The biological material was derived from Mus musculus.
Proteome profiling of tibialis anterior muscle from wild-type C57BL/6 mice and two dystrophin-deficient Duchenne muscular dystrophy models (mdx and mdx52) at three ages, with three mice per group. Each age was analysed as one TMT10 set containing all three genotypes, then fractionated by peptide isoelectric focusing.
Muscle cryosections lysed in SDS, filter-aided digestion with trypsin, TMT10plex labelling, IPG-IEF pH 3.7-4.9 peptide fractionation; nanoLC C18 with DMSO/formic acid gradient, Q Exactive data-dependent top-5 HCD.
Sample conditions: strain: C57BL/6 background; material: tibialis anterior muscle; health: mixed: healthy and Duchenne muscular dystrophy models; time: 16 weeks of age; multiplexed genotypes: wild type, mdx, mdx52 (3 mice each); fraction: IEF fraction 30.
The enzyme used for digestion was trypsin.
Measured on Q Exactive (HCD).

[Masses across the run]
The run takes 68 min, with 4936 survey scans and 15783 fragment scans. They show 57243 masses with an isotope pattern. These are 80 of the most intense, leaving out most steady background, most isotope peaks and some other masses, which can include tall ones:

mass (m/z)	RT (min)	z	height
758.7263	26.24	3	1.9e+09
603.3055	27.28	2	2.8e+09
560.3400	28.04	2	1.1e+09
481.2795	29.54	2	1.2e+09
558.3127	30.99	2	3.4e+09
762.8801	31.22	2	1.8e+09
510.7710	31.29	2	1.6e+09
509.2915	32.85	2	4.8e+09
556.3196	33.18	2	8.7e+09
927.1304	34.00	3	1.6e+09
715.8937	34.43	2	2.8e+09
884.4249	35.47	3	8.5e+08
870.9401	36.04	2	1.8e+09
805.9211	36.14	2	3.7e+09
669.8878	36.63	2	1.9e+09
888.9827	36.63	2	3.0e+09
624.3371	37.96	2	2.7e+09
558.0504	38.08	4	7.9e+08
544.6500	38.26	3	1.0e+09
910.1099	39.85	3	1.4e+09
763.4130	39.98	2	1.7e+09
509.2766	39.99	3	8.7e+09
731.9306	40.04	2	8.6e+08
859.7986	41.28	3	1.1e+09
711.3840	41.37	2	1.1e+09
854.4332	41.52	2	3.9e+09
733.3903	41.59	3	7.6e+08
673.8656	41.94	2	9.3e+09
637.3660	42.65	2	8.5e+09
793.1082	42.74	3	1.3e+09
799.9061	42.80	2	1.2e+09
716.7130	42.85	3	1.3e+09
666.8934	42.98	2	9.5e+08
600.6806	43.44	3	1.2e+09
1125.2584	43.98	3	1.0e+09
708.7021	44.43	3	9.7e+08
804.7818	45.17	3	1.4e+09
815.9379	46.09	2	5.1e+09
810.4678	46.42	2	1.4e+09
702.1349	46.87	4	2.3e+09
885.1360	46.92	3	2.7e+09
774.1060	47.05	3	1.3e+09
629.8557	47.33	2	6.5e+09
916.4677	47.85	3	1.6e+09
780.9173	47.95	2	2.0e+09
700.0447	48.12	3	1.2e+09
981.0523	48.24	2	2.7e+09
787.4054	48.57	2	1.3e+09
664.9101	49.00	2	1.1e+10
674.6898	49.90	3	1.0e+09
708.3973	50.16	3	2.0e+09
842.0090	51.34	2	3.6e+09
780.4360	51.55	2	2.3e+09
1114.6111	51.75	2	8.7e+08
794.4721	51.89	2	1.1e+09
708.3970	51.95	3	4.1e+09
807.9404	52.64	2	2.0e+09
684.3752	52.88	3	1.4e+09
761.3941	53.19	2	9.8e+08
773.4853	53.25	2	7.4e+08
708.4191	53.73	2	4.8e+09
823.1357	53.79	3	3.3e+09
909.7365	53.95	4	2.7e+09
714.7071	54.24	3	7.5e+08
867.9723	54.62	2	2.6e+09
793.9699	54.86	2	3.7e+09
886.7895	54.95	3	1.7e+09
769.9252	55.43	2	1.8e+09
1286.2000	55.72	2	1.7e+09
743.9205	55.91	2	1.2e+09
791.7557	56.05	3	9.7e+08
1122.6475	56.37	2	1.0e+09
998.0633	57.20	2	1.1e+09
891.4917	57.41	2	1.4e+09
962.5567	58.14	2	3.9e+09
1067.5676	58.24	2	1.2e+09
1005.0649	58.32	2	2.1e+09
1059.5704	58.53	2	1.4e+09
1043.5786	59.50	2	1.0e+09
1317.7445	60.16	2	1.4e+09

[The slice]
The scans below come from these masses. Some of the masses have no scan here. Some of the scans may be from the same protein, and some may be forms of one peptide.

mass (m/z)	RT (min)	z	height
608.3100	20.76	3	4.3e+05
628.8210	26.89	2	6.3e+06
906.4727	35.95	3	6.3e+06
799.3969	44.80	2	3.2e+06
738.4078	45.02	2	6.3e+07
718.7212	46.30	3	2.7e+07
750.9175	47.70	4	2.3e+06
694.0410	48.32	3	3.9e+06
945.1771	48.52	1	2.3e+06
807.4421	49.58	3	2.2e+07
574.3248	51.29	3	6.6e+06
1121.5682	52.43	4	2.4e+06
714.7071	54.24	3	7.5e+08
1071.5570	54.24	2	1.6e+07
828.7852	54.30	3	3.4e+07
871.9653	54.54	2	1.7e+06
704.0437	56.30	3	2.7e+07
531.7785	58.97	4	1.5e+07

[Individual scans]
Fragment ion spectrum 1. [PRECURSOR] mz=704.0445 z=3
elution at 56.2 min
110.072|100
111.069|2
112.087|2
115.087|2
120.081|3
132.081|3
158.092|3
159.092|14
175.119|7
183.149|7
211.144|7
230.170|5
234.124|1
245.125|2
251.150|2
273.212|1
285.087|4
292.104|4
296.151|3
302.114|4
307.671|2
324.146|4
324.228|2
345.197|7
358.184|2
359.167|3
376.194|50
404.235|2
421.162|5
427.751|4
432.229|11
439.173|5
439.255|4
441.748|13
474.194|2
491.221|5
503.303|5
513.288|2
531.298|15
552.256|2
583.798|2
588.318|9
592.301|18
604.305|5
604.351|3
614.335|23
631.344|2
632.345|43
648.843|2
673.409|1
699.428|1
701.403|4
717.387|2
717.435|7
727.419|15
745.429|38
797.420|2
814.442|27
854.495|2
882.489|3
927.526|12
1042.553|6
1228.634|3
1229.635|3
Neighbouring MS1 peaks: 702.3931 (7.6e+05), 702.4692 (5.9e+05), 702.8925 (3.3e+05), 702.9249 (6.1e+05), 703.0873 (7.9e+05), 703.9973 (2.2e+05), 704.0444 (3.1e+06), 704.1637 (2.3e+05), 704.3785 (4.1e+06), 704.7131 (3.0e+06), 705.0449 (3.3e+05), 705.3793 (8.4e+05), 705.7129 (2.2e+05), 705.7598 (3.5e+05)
Proposed peptide: [TMT6plex]-DSVTLHWDLPLIDGGSR, probability 99%
From: Titin (Ttn, A2ASS6)
Peak identities:
175.119,y1 +R
376.194,y4 +GGS
491.221,y5 +D
604.305,y6 +I
717.387,y7 +L
814.442,y8 +P
927.526,y9 +L
1042.553,y10 +D
1228.634,y11 +W
345.197,b1 +[TMT6plex]-D
432.229,b2 +S
531.298,b3 +V
632.345,b4 +T
745.429,b5 +L
882.489,b6 +H
441.748,b6++
592.301,b8++ +WD
648.843,b9++ +L
158.092,y1-NH3
245.125,y2-NH3
358.184,y4-H2O
359.167,y4-NH3
474.194,y5-NH3
797.420,y8-NH3
513.288,b3-H2O
614.335,b4-H2O
727.419,b5-H2O
404.235,a2
503.303,a3
604.351,a4
717.435,a5
854.495,a6
183.149,int LP-CO
211.144,int LP
251.150,int LH
296.151,int HW-CO
302.114,int WD
324.146,int HW
324.228,int LPL
439.173,int HWD
439.255,int DLPL
552.256,int LHWD
110.072,immonium H
112.087,immonium R-NH3
159.092,immonium W
230.170,whole tag
1229.635,y11 isotope

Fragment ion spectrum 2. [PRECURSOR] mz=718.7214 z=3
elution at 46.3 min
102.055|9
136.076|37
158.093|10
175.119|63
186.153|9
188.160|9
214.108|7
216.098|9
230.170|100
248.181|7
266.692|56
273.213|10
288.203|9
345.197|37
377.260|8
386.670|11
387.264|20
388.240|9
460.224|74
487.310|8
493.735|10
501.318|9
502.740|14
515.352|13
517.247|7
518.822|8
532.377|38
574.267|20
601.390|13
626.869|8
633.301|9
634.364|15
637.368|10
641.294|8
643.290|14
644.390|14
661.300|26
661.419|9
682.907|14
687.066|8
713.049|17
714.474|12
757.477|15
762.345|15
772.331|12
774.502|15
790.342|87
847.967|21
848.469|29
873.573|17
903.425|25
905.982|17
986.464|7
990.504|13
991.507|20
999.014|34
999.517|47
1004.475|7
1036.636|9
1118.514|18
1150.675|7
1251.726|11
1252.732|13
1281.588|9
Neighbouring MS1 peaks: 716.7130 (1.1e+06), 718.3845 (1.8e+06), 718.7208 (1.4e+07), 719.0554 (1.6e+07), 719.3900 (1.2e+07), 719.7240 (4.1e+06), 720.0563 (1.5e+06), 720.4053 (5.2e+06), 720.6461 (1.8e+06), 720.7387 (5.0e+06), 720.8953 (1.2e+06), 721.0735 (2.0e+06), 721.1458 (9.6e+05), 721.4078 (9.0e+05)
Proposed peptide: [TMT6plex]-DDGGSEITNYVLEK[TMT6plex]R, probability 99%
From: Titin (Ttn, A2ASS6)
Peak identities:
175.119,y1 +R
532.377,y2 +K[TMT6plex]
266.692,y2++
661.419,y3 +E
774.502,y4 +L
873.573,y5 +V
1036.636,y6 +Y
518.822,y6++
1150.675,y7 +N
1251.726,y8 +T
682.907,y9++ +I
847.967,y13++
345.197,b1 +[TMT6plex]-D
460.224,b2 +D
517.247,b3 +G
574.267,b4 +G
661.300,b5 +S
790.342,b6 +E
903.425,b7 +I
1004.475,b8 +T
1118.514,b9 +N
1281.588,b10 +Y
158.093,y1-NH3
515.352,y2-NH3
644.390,y3-NH3
757.477,y4-NH3
643.290,b5-H2O
772.331,b6-H2O
986.464,b8-H2O
633.301,a5
762.345,a6
713.049,precursor-NH3+++
216.098,int TN
487.310,int EK[TMT6plex]
102.055,immonium E
136.076,immonium Y
230.170,whole tag
848.469,y13++ isotope
1252.732,y8 isotope

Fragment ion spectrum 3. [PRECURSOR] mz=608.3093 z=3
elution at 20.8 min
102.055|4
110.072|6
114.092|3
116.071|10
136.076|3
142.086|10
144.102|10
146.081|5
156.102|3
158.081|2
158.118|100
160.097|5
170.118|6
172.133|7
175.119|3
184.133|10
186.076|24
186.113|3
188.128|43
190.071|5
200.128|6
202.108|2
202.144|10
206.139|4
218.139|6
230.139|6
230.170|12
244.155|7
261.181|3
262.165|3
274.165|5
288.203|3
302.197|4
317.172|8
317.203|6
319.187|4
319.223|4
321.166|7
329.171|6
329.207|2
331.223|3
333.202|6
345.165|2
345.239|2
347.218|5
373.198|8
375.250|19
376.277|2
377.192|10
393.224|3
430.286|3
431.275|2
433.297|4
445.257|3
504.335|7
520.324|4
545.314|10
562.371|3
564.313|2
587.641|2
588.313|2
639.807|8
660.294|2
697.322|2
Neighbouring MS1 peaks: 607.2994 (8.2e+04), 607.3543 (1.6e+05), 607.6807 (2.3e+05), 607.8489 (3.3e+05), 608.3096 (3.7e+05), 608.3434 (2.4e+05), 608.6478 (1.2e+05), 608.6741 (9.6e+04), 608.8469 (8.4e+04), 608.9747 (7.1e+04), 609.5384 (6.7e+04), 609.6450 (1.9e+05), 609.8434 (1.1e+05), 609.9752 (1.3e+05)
Proposed peptide: [TMT6plex]-SIDNC[Carbamidomethyl]DRNDAGK[TMT6plex], probability 85% or none of these, probability 15%
From: Titin (Ttn, A2ASS6)
Peak identities:
376.277,y1 +K[TMT6plex]
433.297,y2 +G
504.335,y3 +A
445.257,y6++ +RND
639.807,y9++ +NC[Carbamidomethyl]D
697.322,y10++ +D
317.203,b1 +[TMT6plex]-S
430.286,b2 +I
545.314,b3 +D
660.294,b9++
244.155,y3-NH3++
230.170,whole tag

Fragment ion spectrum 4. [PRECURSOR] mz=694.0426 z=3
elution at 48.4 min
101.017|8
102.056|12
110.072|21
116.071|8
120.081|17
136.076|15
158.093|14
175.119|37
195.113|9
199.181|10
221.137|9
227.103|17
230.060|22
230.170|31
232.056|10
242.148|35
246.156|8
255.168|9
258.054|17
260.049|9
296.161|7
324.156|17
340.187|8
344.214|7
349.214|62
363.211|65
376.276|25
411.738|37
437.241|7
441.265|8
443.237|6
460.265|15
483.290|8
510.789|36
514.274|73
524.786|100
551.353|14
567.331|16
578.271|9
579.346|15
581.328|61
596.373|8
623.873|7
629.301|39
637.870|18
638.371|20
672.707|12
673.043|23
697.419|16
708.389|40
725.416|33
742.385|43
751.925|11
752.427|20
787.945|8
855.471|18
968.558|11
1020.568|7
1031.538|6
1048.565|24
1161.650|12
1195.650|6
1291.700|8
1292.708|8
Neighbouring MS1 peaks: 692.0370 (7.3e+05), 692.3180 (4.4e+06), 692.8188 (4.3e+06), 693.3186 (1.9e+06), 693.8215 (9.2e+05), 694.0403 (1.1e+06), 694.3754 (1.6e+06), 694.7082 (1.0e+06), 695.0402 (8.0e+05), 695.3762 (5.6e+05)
Proposed peptide: [TMT6plex]-D[Dehydrated]RLEPPELILDANM[Oxidation]AR, probability 90%
From: Titin (Ttn, A2ASS6)
Peak identities:
175.119,y1 +R
246.156,y2 +A
578.271,y5 +ANM[Oxidation]
483.290,b2 +[TMT6plex]-D[Dehydrated]R
242.148,b2++
596.373,b3 +L
725.416,b4 +E
363.211,b4++
411.738,b5++ +P
460.265,b6++ +P
1048.565,b7 +E
524.786,b7++
1161.650,b8 +L
581.328,b8++
637.870,b9++ +I
751.925,b11++ +LD
158.093,y1-NH3
443.237,y4-CH4SO
514.274,y5-CH4SO
629.301,y6-CH4SO
742.385,y7-CH4SO
855.471,y8-CH4SO
968.558,y9-CH4SO
1291.700,y12-CH4SO
579.346,b3-NH3
708.389,b4-NH3
1031.538,b7-NH3
697.419,a4
1020.568,a7
672.707,precursor-CH4SO+++
195.113,int PP
227.103,int EP
324.156,int EPP
340.187,int LEP
437.241,int LEPP
102.056,immonium E
230.170,whole tag
638.371,b9++ isotope
673.043,precursor-CH4SO+++ isotope
752.427,b11++ isotope
1292.708,y12-CH4SO isotope

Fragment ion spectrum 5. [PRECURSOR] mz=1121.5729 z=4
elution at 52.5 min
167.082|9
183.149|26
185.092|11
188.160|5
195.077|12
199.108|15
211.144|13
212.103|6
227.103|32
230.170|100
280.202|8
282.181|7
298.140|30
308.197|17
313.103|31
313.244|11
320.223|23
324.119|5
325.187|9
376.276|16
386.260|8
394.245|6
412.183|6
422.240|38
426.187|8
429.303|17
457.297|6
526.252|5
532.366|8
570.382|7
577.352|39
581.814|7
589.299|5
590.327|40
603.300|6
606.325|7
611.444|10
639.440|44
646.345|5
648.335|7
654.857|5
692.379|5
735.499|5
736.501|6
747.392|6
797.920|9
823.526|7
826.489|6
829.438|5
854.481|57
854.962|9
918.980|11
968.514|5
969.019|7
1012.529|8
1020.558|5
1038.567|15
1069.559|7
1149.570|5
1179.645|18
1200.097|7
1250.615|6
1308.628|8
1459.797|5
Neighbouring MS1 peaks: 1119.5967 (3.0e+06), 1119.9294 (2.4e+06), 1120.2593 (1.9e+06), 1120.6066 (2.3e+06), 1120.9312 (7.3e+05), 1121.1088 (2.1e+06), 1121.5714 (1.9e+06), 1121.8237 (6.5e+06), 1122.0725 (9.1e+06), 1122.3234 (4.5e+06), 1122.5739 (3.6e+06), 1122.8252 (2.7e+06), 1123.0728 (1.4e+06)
Proposed peptide: [TMT6plex]-DPIAK[Succinyl]PSPPINPEAIDTTC[Carbamidomethyl]NSVELTWQPPRHDGGSK[TMT6plex], probability 40% or none of these, probability 60%
From: Titin (Ttn, A2ASS6), if the peptide is right
Peak identities:
376.276,y1 +K[TMT6plex]
577.352,y4 +GGS
692.379,y5 +D
829.438,y6 +H
1179.645,y9 +PPR
590.327,y9++
747.392,y11++ +WQ
797.920,y12++ +T
918.980,y14++ +EL
968.514,y15++ +V
854.481,b5
1038.567,b7 +PS
1459.797,b11
581.814,y9-NH3++
1020.558,b7-H2O
826.489,a5
282.181,int PIA
298.140,int PEA
308.197,int PPI
325.187,int PIN
412.183,int NPEA
422.240,int PPIN
526.252,int PEAID
603.300,int PPRHD
606.325,int PSPPIN
648.335,int PPINPE
230.170,whole tag
969.019,y15++ isotope

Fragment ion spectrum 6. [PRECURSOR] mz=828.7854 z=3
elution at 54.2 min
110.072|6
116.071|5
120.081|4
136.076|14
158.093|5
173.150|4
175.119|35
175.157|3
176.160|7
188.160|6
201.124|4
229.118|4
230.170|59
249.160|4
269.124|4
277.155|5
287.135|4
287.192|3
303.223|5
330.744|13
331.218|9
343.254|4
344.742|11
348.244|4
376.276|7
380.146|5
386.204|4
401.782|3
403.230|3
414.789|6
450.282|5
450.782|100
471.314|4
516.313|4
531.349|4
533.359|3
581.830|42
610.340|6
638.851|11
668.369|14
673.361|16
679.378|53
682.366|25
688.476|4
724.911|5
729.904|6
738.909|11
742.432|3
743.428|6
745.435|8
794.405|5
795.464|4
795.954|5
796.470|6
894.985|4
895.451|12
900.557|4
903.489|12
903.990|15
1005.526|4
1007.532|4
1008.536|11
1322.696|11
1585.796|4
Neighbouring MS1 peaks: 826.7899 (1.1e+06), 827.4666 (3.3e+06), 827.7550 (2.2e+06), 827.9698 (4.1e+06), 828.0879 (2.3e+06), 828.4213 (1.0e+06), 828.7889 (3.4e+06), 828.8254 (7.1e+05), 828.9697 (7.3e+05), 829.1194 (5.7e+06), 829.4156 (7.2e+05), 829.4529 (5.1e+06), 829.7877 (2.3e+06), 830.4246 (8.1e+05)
Proposed peptide: [TMT6plex]-TK[TMT6plex]PDFDGGSIITDYLVER, probability 99%
From: Titin (Ttn, A2ASS6)
Peak identities:
175.119,y1 +R
403.230,y3 +VE
516.313,y4 +L
679.378,y5 +Y
794.405,y6 +D
895.451,y7 +T
1008.536,y8 +I
1322.696,y12
331.218,b1 +[TMT6plex]-T
688.476,b2 +K[TMT6plex]
344.742,b2++
900.557,b4 +PD
450.782,b4++
581.830,b6++ +FD
610.340,b7++ +G
638.851,b8++ +G
682.366,b9++ +S
738.909,b10++ +I
903.489,b13++ +ITD
158.093,y1-NH3
287.135,y2-NH3
386.204,y3-NH3
673.361,b9-H2O++
729.904,b10-H2O++
303.223,a1
201.124,int SI
229.118,int VE
249.160,int YL-CO
277.155,int YL
380.146,int TDY
120.081,immonium F
136.076,immonium Y
230.170,whole tag
903.990,b13++ isotope

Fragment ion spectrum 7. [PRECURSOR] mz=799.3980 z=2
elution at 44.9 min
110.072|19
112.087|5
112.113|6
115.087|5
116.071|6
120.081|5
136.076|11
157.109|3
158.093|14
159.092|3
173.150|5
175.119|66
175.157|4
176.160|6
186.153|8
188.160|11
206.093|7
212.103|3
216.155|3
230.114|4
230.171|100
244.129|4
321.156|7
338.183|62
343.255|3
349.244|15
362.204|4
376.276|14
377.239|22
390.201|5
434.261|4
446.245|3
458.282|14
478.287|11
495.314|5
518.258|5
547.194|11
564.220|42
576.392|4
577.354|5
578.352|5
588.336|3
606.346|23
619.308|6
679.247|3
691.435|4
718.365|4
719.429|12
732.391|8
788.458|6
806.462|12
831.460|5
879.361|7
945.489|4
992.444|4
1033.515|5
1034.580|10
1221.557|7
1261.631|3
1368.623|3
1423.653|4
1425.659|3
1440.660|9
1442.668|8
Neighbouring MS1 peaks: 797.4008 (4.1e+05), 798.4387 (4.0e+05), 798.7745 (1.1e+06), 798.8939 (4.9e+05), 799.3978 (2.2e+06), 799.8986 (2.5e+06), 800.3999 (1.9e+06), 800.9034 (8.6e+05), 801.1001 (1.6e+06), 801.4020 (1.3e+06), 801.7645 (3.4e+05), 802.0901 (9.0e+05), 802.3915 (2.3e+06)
Proposed peptide: [TMT6plex]-FTQLSIDNC[Carbamidomethyl]DR, probability 99%
From: Titin (Ttn, A2ASS6)
Peak identities:
175.119,y1 +R
564.220,y4 +NC[Carbamidomethyl]D
679.247,y5 +D
879.361,y7 +SI
992.444,y8 +L
1221.557,y10 +TQ
377.239,b1 +[TMT6plex]-F
478.287,b2 +T
606.346,b3 +Q
719.429,b4 +L
806.462,b5 +S
1034.580,b7 +ID
157.109,y1-H2O
158.093,y1-NH3
547.194,y4-NH3
588.336,b3-H2O
788.458,b5-H2O
349.244,a1
578.352,a3
691.435,a4
212.103,int TQ-H2O
230.114,int TQ
112.087,immonium R-NH3
120.081,immonium F
230.171,whole tag

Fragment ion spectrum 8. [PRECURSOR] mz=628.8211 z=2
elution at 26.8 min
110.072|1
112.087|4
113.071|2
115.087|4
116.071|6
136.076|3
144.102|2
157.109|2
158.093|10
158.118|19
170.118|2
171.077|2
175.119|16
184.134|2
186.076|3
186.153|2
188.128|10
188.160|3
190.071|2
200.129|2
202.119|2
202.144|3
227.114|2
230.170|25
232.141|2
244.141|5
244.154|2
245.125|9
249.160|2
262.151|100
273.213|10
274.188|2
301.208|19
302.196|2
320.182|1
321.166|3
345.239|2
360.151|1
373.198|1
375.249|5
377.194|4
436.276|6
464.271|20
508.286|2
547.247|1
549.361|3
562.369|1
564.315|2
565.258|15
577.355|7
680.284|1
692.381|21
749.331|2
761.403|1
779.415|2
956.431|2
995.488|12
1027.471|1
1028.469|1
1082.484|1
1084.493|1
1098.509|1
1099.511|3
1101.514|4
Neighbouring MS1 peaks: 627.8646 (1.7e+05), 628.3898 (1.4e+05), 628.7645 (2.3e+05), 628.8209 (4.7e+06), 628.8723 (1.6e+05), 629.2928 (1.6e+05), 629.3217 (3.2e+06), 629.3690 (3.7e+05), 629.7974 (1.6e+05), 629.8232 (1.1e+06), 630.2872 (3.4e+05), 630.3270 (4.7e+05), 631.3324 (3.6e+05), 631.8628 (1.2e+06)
Proposed peptide: [TMT6plex]-AYIDSTDSR, probability 99%
From: Titin (Ttn, A2ASS6)
Peak identities:
175.119,y1 +R
262.151,y2 +S
565.258,y5 +STD
680.284,y6 +D
956.431,y8 +YI
301.208,b1 +[TMT6plex]-A
464.271,b2 +Y
577.355,b3 +I
692.381,b4 +D
779.415,b5 +S
995.488,b7 +TD
157.109,y1-H2O
158.093,y1-NH3
244.141,y2-H2O
245.125,y2-NH3
360.151,y3-NH3
547.247,y5-H2O
761.403,b5-H2O
273.213,a1
436.276,a2
549.361,a3
112.087,immonium R-NH3
136.076,immonium Y
230.170,whole tag

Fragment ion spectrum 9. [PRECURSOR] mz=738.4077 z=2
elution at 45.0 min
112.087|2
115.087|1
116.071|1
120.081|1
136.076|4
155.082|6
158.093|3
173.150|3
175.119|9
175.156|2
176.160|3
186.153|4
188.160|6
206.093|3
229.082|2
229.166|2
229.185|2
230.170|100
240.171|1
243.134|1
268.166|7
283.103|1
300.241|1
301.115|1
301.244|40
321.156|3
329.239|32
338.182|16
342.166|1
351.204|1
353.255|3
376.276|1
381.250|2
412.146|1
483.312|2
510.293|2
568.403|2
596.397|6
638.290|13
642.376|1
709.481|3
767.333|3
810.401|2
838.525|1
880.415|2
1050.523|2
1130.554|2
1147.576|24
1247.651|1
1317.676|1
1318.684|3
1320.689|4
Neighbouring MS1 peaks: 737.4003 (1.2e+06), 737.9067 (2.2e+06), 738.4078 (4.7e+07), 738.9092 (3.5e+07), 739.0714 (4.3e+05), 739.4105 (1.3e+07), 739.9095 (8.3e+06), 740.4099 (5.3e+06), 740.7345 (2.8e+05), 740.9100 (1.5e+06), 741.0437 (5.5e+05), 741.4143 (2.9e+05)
Proposed peptide: [TMT6plex]-VPGLIEGNEYR, probability 99%
From: Titin (Ttn, A2ASS6)
Peak identities:
175.119,y1 +R
338.182,y2 +Y
638.290,y5 +GNE
767.333,y6 +E
880.415,y7 +I
1050.523,y9 +GL
1147.576,y10 +P
329.239,b1 +[TMT6plex]-V
483.312,b3 +PG
596.397,b4 +L
709.481,b5 +I
838.525,b6 +E
158.093,y1-NH3
321.156,y2-NH3
1130.554,y10-NH3
301.244,a1
568.403,a4
155.082,int PG
243.134,int IE
268.166,int PGL
283.103,int EGN-H2O
301.115,int EGN
381.250,int PGLI
510.293,int PGLIE
112.087,immonium R-NH3
136.076,immonium Y
230.170,whole tag

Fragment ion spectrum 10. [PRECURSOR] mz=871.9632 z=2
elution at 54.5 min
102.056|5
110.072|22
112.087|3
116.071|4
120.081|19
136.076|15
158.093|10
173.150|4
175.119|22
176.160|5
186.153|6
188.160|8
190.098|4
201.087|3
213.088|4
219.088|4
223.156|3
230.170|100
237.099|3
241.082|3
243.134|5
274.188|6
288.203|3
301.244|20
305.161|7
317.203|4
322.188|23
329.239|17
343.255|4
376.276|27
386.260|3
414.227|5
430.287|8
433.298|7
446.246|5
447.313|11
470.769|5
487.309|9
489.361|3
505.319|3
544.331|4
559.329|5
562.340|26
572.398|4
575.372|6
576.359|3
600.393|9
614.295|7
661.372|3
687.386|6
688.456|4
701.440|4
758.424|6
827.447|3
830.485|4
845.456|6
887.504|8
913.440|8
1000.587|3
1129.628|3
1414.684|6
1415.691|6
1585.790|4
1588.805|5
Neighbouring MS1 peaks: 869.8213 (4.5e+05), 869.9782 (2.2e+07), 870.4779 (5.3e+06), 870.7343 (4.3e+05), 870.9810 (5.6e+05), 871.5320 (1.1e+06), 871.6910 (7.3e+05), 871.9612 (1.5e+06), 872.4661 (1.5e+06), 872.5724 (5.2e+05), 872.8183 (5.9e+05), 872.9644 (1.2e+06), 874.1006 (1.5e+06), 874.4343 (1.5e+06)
Proposed peptide: [TMT6plex]-VTGLTEGLEYEFR, probability 99%
From: Titin (Ttn, A2ASS6)
Peak identities:
175.119,y1 +R
322.188,y2 +F
614.295,y4 +YE
913.440,y7 +GLE
1414.684,y12
329.239,b1 +[TMT6plex]-V
430.287,b2 +T
487.309,b3 +G
600.393,b4 +L
701.440,b5 +T
830.485,b6 +E
887.504,b7 +G
1000.587,b8 +L
1129.628,b9 +E
158.093,y1-NH3
305.161,y2-NH3
301.244,a1
572.398,a4
102.056,immonium E
112.087,immonium R-NH3
120.081,immonium F
136.076,immonium Y
230.170,whole tag
1415.691,y12 isotope

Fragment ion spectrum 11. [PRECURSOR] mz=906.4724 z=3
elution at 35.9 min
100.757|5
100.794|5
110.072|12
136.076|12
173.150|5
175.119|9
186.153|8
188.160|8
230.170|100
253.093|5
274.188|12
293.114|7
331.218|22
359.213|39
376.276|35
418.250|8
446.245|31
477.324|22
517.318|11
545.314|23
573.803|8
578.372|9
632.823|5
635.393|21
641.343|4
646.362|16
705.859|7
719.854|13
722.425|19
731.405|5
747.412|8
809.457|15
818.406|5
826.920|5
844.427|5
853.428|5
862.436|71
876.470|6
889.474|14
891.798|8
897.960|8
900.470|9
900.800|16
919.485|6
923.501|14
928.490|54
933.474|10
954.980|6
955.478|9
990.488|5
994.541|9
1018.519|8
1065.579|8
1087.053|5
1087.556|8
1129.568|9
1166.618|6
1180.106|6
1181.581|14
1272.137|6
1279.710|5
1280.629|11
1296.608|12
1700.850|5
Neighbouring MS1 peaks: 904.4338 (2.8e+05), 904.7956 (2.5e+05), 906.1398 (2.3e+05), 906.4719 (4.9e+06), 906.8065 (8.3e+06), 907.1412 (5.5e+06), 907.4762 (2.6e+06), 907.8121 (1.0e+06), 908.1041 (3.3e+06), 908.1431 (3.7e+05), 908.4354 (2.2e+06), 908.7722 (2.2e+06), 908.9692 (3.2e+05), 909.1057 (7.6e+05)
Proposed peptide: [TMT6plex]-ESVTTDAGRYEITAANSSGTTK[TMT6plex], probability 99%
From: Titin (Ttn, A2ASS6)
Peak identities:
376.276,y1 +K[TMT6plex]
477.324,y2 +T
578.372,y3 +T
635.393,y4 +G
722.425,y5 +S
809.457,y6 +S
923.501,y7 +N
994.541,y8 +A
1065.579,y9 +A
1166.618,y10 +T
1279.710,y11 +I
928.490,y16++
1087.053,y19++ +TTD
1180.106,y21++ +SV
359.213,b1 +[TMT6plex]-E
446.245,b2 +S
545.314,b3 +V
646.362,b4 +T
747.412,b5 +T
862.436,b6 +D
933.474,b7 +A
990.488,b8 +G
573.803,b9++ +R
719.854,b11++ +YE
826.920,b13++ +IT
897.960,b15++ +AA
954.980,b16++ +N
919.485,y16-H2O++
844.427,b6-H2O
1129.568,b9-NH3
818.406,b13-NH3++
853.428,b14-H2O++
331.218,a1
418.250,a2
517.318,a3
900.470,precursor-H2O+++
900.800,precursor-NH3+++
293.114,int YE
136.076,immonium Y
230.170,whole tag
955.478,b16++ isotope
1087.556,y19++ isotope

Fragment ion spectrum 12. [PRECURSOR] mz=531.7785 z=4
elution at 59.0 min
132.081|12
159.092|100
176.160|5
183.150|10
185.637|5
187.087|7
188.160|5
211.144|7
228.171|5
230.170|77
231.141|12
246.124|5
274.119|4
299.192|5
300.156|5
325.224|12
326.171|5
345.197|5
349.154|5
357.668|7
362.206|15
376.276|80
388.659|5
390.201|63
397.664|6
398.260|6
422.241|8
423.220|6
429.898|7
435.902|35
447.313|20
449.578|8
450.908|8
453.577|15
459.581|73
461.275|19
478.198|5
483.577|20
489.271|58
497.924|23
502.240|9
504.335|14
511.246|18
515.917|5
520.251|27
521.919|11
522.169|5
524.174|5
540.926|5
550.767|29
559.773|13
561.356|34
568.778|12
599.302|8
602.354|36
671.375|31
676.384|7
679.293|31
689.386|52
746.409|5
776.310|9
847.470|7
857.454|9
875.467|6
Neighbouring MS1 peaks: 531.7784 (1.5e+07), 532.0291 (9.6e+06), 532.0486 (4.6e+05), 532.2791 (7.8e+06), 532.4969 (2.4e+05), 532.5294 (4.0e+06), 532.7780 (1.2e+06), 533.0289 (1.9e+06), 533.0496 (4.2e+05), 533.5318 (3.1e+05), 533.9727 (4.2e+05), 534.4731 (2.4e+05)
Proposed peptide: [TMT6plex]-C[Carbamidomethyl]VLSWLPPLDDGGAK[TMT6plex] + a calcium ion in place of two protons (+37.947 Da) (site open), probability 90%
From: Titin (Ttn, A2ASS6)
Peak identities:
376.276,y1 +K[TMT6plex]
447.313,y2 +A
504.335,y3 +G
561.356,y4 +G
676.384,y5 +D
520.251,y8++ +PLD[Cation:Ca]
568.778,y9++ +P
390.201,b1 +[TMT6plex]-C[Carbamidomethyl]
489.271,b2 +V
602.354,b3 +L
689.386,b4 +S
875.467,b5 +W
511.246,y8-H2O++
559.773,y9-H2O++
671.375,b4-H2O
857.454,b5-H2O
362.206,a1
461.275,a2
847.470,a5
183.150,int LP-CO
211.144,int LP
246.124,int SW-CO
274.119,int SW
159.092,immonium W
230.170,whole tag

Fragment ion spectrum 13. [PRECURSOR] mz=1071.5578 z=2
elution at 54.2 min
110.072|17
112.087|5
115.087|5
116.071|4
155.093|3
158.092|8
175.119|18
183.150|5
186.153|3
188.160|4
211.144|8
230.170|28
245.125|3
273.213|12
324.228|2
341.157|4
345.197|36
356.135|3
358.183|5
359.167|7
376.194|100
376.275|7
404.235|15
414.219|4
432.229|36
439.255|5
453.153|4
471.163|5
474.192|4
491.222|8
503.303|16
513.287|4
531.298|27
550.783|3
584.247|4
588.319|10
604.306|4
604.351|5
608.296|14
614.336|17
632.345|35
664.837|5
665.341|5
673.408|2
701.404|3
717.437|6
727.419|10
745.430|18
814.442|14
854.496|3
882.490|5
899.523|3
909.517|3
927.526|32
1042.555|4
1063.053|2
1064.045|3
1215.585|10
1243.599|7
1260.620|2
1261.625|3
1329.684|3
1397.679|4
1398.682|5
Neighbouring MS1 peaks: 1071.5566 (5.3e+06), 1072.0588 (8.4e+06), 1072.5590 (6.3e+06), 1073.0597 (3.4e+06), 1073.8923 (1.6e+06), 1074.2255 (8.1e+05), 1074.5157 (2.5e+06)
Compared with scan 1, this peptide measures about 31.99 Da heavier. Recurring here: that scan's b6, y1, y4, y5, y6, y8, y9 and y10. Moved by the same mass, divided by the ion's charge: that scan's b8++ to 608.296, b9++ to 664.837, y11 to 1260.620.
Proposed peptide: [TMT6plex]-DSVTLHW[Dioxidation]DLPLIDGGSR, probability 90%
From: Titin (Ttn, A2ASS6)
Peak identities:
175.119,y1 +R
376.194,y4 +GGS
491.222,y5 +D
604.306,y6 +I
814.442,y8 +PL
927.526,y9 +L
1042.555,y10 +D
1260.620,y11 +W[Dioxidation]
1397.679,y12 +H
345.197,b1 +[TMT6plex]-D
432.229,b2 +S
531.298,b3 +V
632.345,b4 +T
745.430,b5 +L
882.490,b6 +H
1215.585,b8 +W[Dioxidation]D
608.296,b8++
664.837,b9++ +L
158.092,y1-NH3
245.125,y2-NH3
358.183,y4-H2O
359.167,y4-NH3
474.192,y5-NH3
909.517,y9-H2O
1243.599,y11-NH3
414.219,b2-H2O
513.287,b3-H2O
614.336,b4-H2O
727.419,b5-H2O
404.235,a2
503.303,a3
604.351,a4
717.437,a5
854.496,a6
183.150,int LP-CO
211.144,int LP
324.228,int LPL
356.135,int HW[Dioxidation]
439.255,int DLPL
471.163,int HW[Dioxidation]D
584.247,int LHW[Dioxidation]D
110.072,immonium H
112.087,immonium R-NH3
230.170,whole tag
665.341,b9++ isotope
1261.625,y11 isotope
1398.682,y12 isotope

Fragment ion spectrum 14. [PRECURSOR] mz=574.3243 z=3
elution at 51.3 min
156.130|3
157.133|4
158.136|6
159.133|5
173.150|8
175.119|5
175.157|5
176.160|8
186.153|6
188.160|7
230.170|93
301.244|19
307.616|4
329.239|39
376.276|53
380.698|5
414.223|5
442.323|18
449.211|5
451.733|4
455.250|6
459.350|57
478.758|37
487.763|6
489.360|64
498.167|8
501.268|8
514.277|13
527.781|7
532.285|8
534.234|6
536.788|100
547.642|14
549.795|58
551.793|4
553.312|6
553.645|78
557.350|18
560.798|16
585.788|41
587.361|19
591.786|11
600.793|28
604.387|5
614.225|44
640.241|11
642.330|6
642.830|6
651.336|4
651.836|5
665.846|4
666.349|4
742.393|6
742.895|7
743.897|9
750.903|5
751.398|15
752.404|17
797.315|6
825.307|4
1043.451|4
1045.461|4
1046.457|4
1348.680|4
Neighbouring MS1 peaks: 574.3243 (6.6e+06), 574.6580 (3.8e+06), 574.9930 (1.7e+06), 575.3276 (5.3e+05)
Proposed peptide: [TMT6plex]-VLDTPGPVADLK[TMT6plex] plus a calcium ion in place of two protons (+37.947 Da), site not determined, probability 90%
From: Titin (Ttn, A2ASS6)
Peak identities:
376.276,y1 +K[TMT6plex]
489.360,y2 +L
642.330,y3 +D[Cation:Ca]
455.250,y6++ +PVA
532.285,y8++ +PG
329.239,b1 +[TMT6plex]-V
442.323,b2 +L
557.350,b3 +D
301.244,a1
230.170,whole tag

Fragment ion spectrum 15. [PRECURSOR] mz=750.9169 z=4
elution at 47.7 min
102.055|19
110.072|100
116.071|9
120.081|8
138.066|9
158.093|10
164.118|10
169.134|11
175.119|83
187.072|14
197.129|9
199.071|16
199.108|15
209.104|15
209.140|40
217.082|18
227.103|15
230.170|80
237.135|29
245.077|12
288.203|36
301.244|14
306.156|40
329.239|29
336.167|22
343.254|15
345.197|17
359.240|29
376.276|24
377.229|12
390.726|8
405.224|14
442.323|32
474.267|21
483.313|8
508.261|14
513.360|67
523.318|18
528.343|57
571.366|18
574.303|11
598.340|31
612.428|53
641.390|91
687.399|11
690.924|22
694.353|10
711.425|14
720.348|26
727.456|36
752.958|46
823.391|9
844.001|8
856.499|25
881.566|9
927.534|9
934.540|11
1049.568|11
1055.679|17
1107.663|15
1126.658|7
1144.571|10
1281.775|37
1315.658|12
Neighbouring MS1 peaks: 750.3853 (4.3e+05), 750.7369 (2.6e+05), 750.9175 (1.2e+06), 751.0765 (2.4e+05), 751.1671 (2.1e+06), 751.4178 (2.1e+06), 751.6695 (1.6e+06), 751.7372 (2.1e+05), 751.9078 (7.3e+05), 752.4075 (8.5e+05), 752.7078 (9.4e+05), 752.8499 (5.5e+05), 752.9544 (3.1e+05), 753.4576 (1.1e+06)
Proposed peptide: [TMT6plex]-VLAVN[Deamidated]EAGESDPAHVPEPVLVK[TMT6plex]DR, probability 99%
From: Titin (Ttn, A2ASS6)
Peak identities:
175.119,y1 +R
1055.679,y7
528.343,y7++
1281.775,y9 +PE
641.390,y9++
690.924,y10++ +V
329.239,b1 +[TMT6plex]-V
442.323,b2 +L
513.360,b3 +A
612.428,b4 +V
727.456,b5 +N[Deamidated]
856.499,b6 +E
927.534,b7 +A
1315.658,b11
158.093,y1-NH3
301.244,a1
169.134,int VP-CO
187.072,int GE
197.129,int VP
199.071,int ES-H2O
199.108,int PE-CO
209.104,int AH
209.140,int HV-CO
217.082,int ES
227.103,int PE
237.135,int HV
245.077,int N[Deamidated]E
306.156,int PAH
405.224,int PAHV
881.566,int PVLVK[TMT6plex]D
102.055,immonium E
110.072,immonium H
230.170,whole tag

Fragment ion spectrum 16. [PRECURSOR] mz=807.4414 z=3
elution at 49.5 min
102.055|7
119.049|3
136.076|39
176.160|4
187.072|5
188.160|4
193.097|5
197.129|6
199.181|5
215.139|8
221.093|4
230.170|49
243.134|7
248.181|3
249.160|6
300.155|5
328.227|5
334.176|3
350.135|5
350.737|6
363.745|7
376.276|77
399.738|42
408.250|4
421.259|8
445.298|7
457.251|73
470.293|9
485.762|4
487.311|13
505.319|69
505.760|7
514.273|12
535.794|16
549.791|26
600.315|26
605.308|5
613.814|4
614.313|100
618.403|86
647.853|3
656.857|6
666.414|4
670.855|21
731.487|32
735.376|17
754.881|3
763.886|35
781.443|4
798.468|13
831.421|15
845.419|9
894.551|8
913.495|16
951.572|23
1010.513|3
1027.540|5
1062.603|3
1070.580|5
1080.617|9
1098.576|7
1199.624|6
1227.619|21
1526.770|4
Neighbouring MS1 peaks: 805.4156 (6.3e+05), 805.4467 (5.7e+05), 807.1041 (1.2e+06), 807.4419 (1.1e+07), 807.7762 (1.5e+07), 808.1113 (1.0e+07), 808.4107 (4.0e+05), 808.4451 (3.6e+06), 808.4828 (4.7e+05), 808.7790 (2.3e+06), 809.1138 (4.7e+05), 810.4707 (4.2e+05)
Proposed peptide: [TMT6plex]-TRPVDDGGAEIEGYILEK[TMT6plex], probability 99%
From: Titin (Ttn, A2ASS6)
Peak identities:
376.276,y1 +K[TMT6plex]
505.319,y2 +E
618.403,y3 +L
731.487,y4 +I
894.551,y5 +Y
951.572,y6 +G
1080.617,y7 +E
798.468,b5
399.738,b5++
913.495,b6 +D
457.251,b6++
485.762,b7++ +G
1027.540,b8 +G
514.273,b8++
1098.576,b9 +A
549.791,b9++
1227.619,b10 +E
614.313,b10++
670.855,b11++ +I
735.376,b12++ +E
1526.770,b13 +G
763.886,b13++
845.419,b14++ +Y
487.311,y2-H2O
1062.603,y7-H2O
470.293,b2-NH3
666.414,b4-NH3
781.443,b5-NH3
1010.513,b8-NH3
505.760,b8-NH3++
605.308,b10-H2O++
754.881,b13-H2O++
1070.580,a9
1199.624,a10
187.072,int EG
193.097,int GY-CO
197.129,int PV
215.139,int EI-CO
221.093,int GY
243.134,int EI
300.155,int IEG
334.176,int GYI
350.135,int EGY
102.055,immonium E
136.076,immonium Y
230.170,whole tag

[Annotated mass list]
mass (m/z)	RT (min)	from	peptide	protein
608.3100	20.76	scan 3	[TMT6plex]-SIDNC[Carbamidomethyl]DRNDAGK[TMT6plex]	Ttn
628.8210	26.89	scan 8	[TMT6plex]-AYIDSTDSR	Ttn
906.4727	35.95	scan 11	[TMT6plex]-ESVTTDAGRYEITAANSSGTTK[TMT6plex]	Ttn
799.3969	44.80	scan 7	[TMT6plex]-FTQLSIDNC[Carbamidomethyl]DR	Ttn
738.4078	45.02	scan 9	[TMT6plex]-VPGLIEGNEYR	Ttn
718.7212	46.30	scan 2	[TMT6plex]-DDGGSEITNYVLEK[TMT6plex]R	Ttn
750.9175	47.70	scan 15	[TMT6plex]-VLAVN[Deamidated]EAGESDPAHVPEPVLVK[TMT6plex]DR	Ttn
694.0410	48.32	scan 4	[TMT6plex]-D[Dehydrated]RLEPPELILDANM[Oxidation]AR	Ttn
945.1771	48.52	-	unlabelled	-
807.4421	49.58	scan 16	[TMT6plex]-TRPVDDGGAEIEGYILEK[TMT6plex]	Ttn
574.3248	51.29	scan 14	[TMT6plex]-VLDTPGPVADLK[TMT6plex] plus a calcium ion in place of two protons (+37.947 Da), site not determined	Ttn
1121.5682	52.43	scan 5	[TMT6plex]-DPIAK[Succinyl]PSPPINPEAIDTTC[Carbamidomethyl]NSVELTWQPPRHDGGSK[TMT6plex] (only a guess)	Ttn, if the peptide is right
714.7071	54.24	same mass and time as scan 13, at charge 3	[TMT6plex]-DSVTLHW[Dioxidation]DLPLIDGGSR	Ttn
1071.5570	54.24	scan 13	[TMT6plex]-DSVTLHW[Dioxidation]DLPLIDGGSR	Ttn
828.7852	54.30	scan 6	[TMT6plex]-TK[TMT6plex]PDFDGGSIITDYLVER	Ttn
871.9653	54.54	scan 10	[TMT6plex]-VTGLTEGLEYEFR	Ttn
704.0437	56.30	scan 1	[TMT6plex]-DSVTLHWDLPLIDGGSR	Ttn
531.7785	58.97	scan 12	[TMT6plex]-C[Carbamidomethyl]VLSWLPPLDDGGAK[TMT6plex], carrying a calcium ion in place of two protons (+37.947 Da) at an undetermined site	Ttn

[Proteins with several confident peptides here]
- Scans 1, 2, 3, 4, 6, 7, 8, 9, 10, 11, 12, 13, 14, 15 and 16: 14 peptides of Titin (Ttn, A2ASS6). These scans cover residues 18978-19015, 19655-19665, 20484-20495, 21891-21905, 22026-22038, 22671-22687, 23361-23375, 25866-25881, 26712-26729, 28020-28028, 28327-28348 and 29273-29290 of its 35213 residues. Scan 5 may belong here too.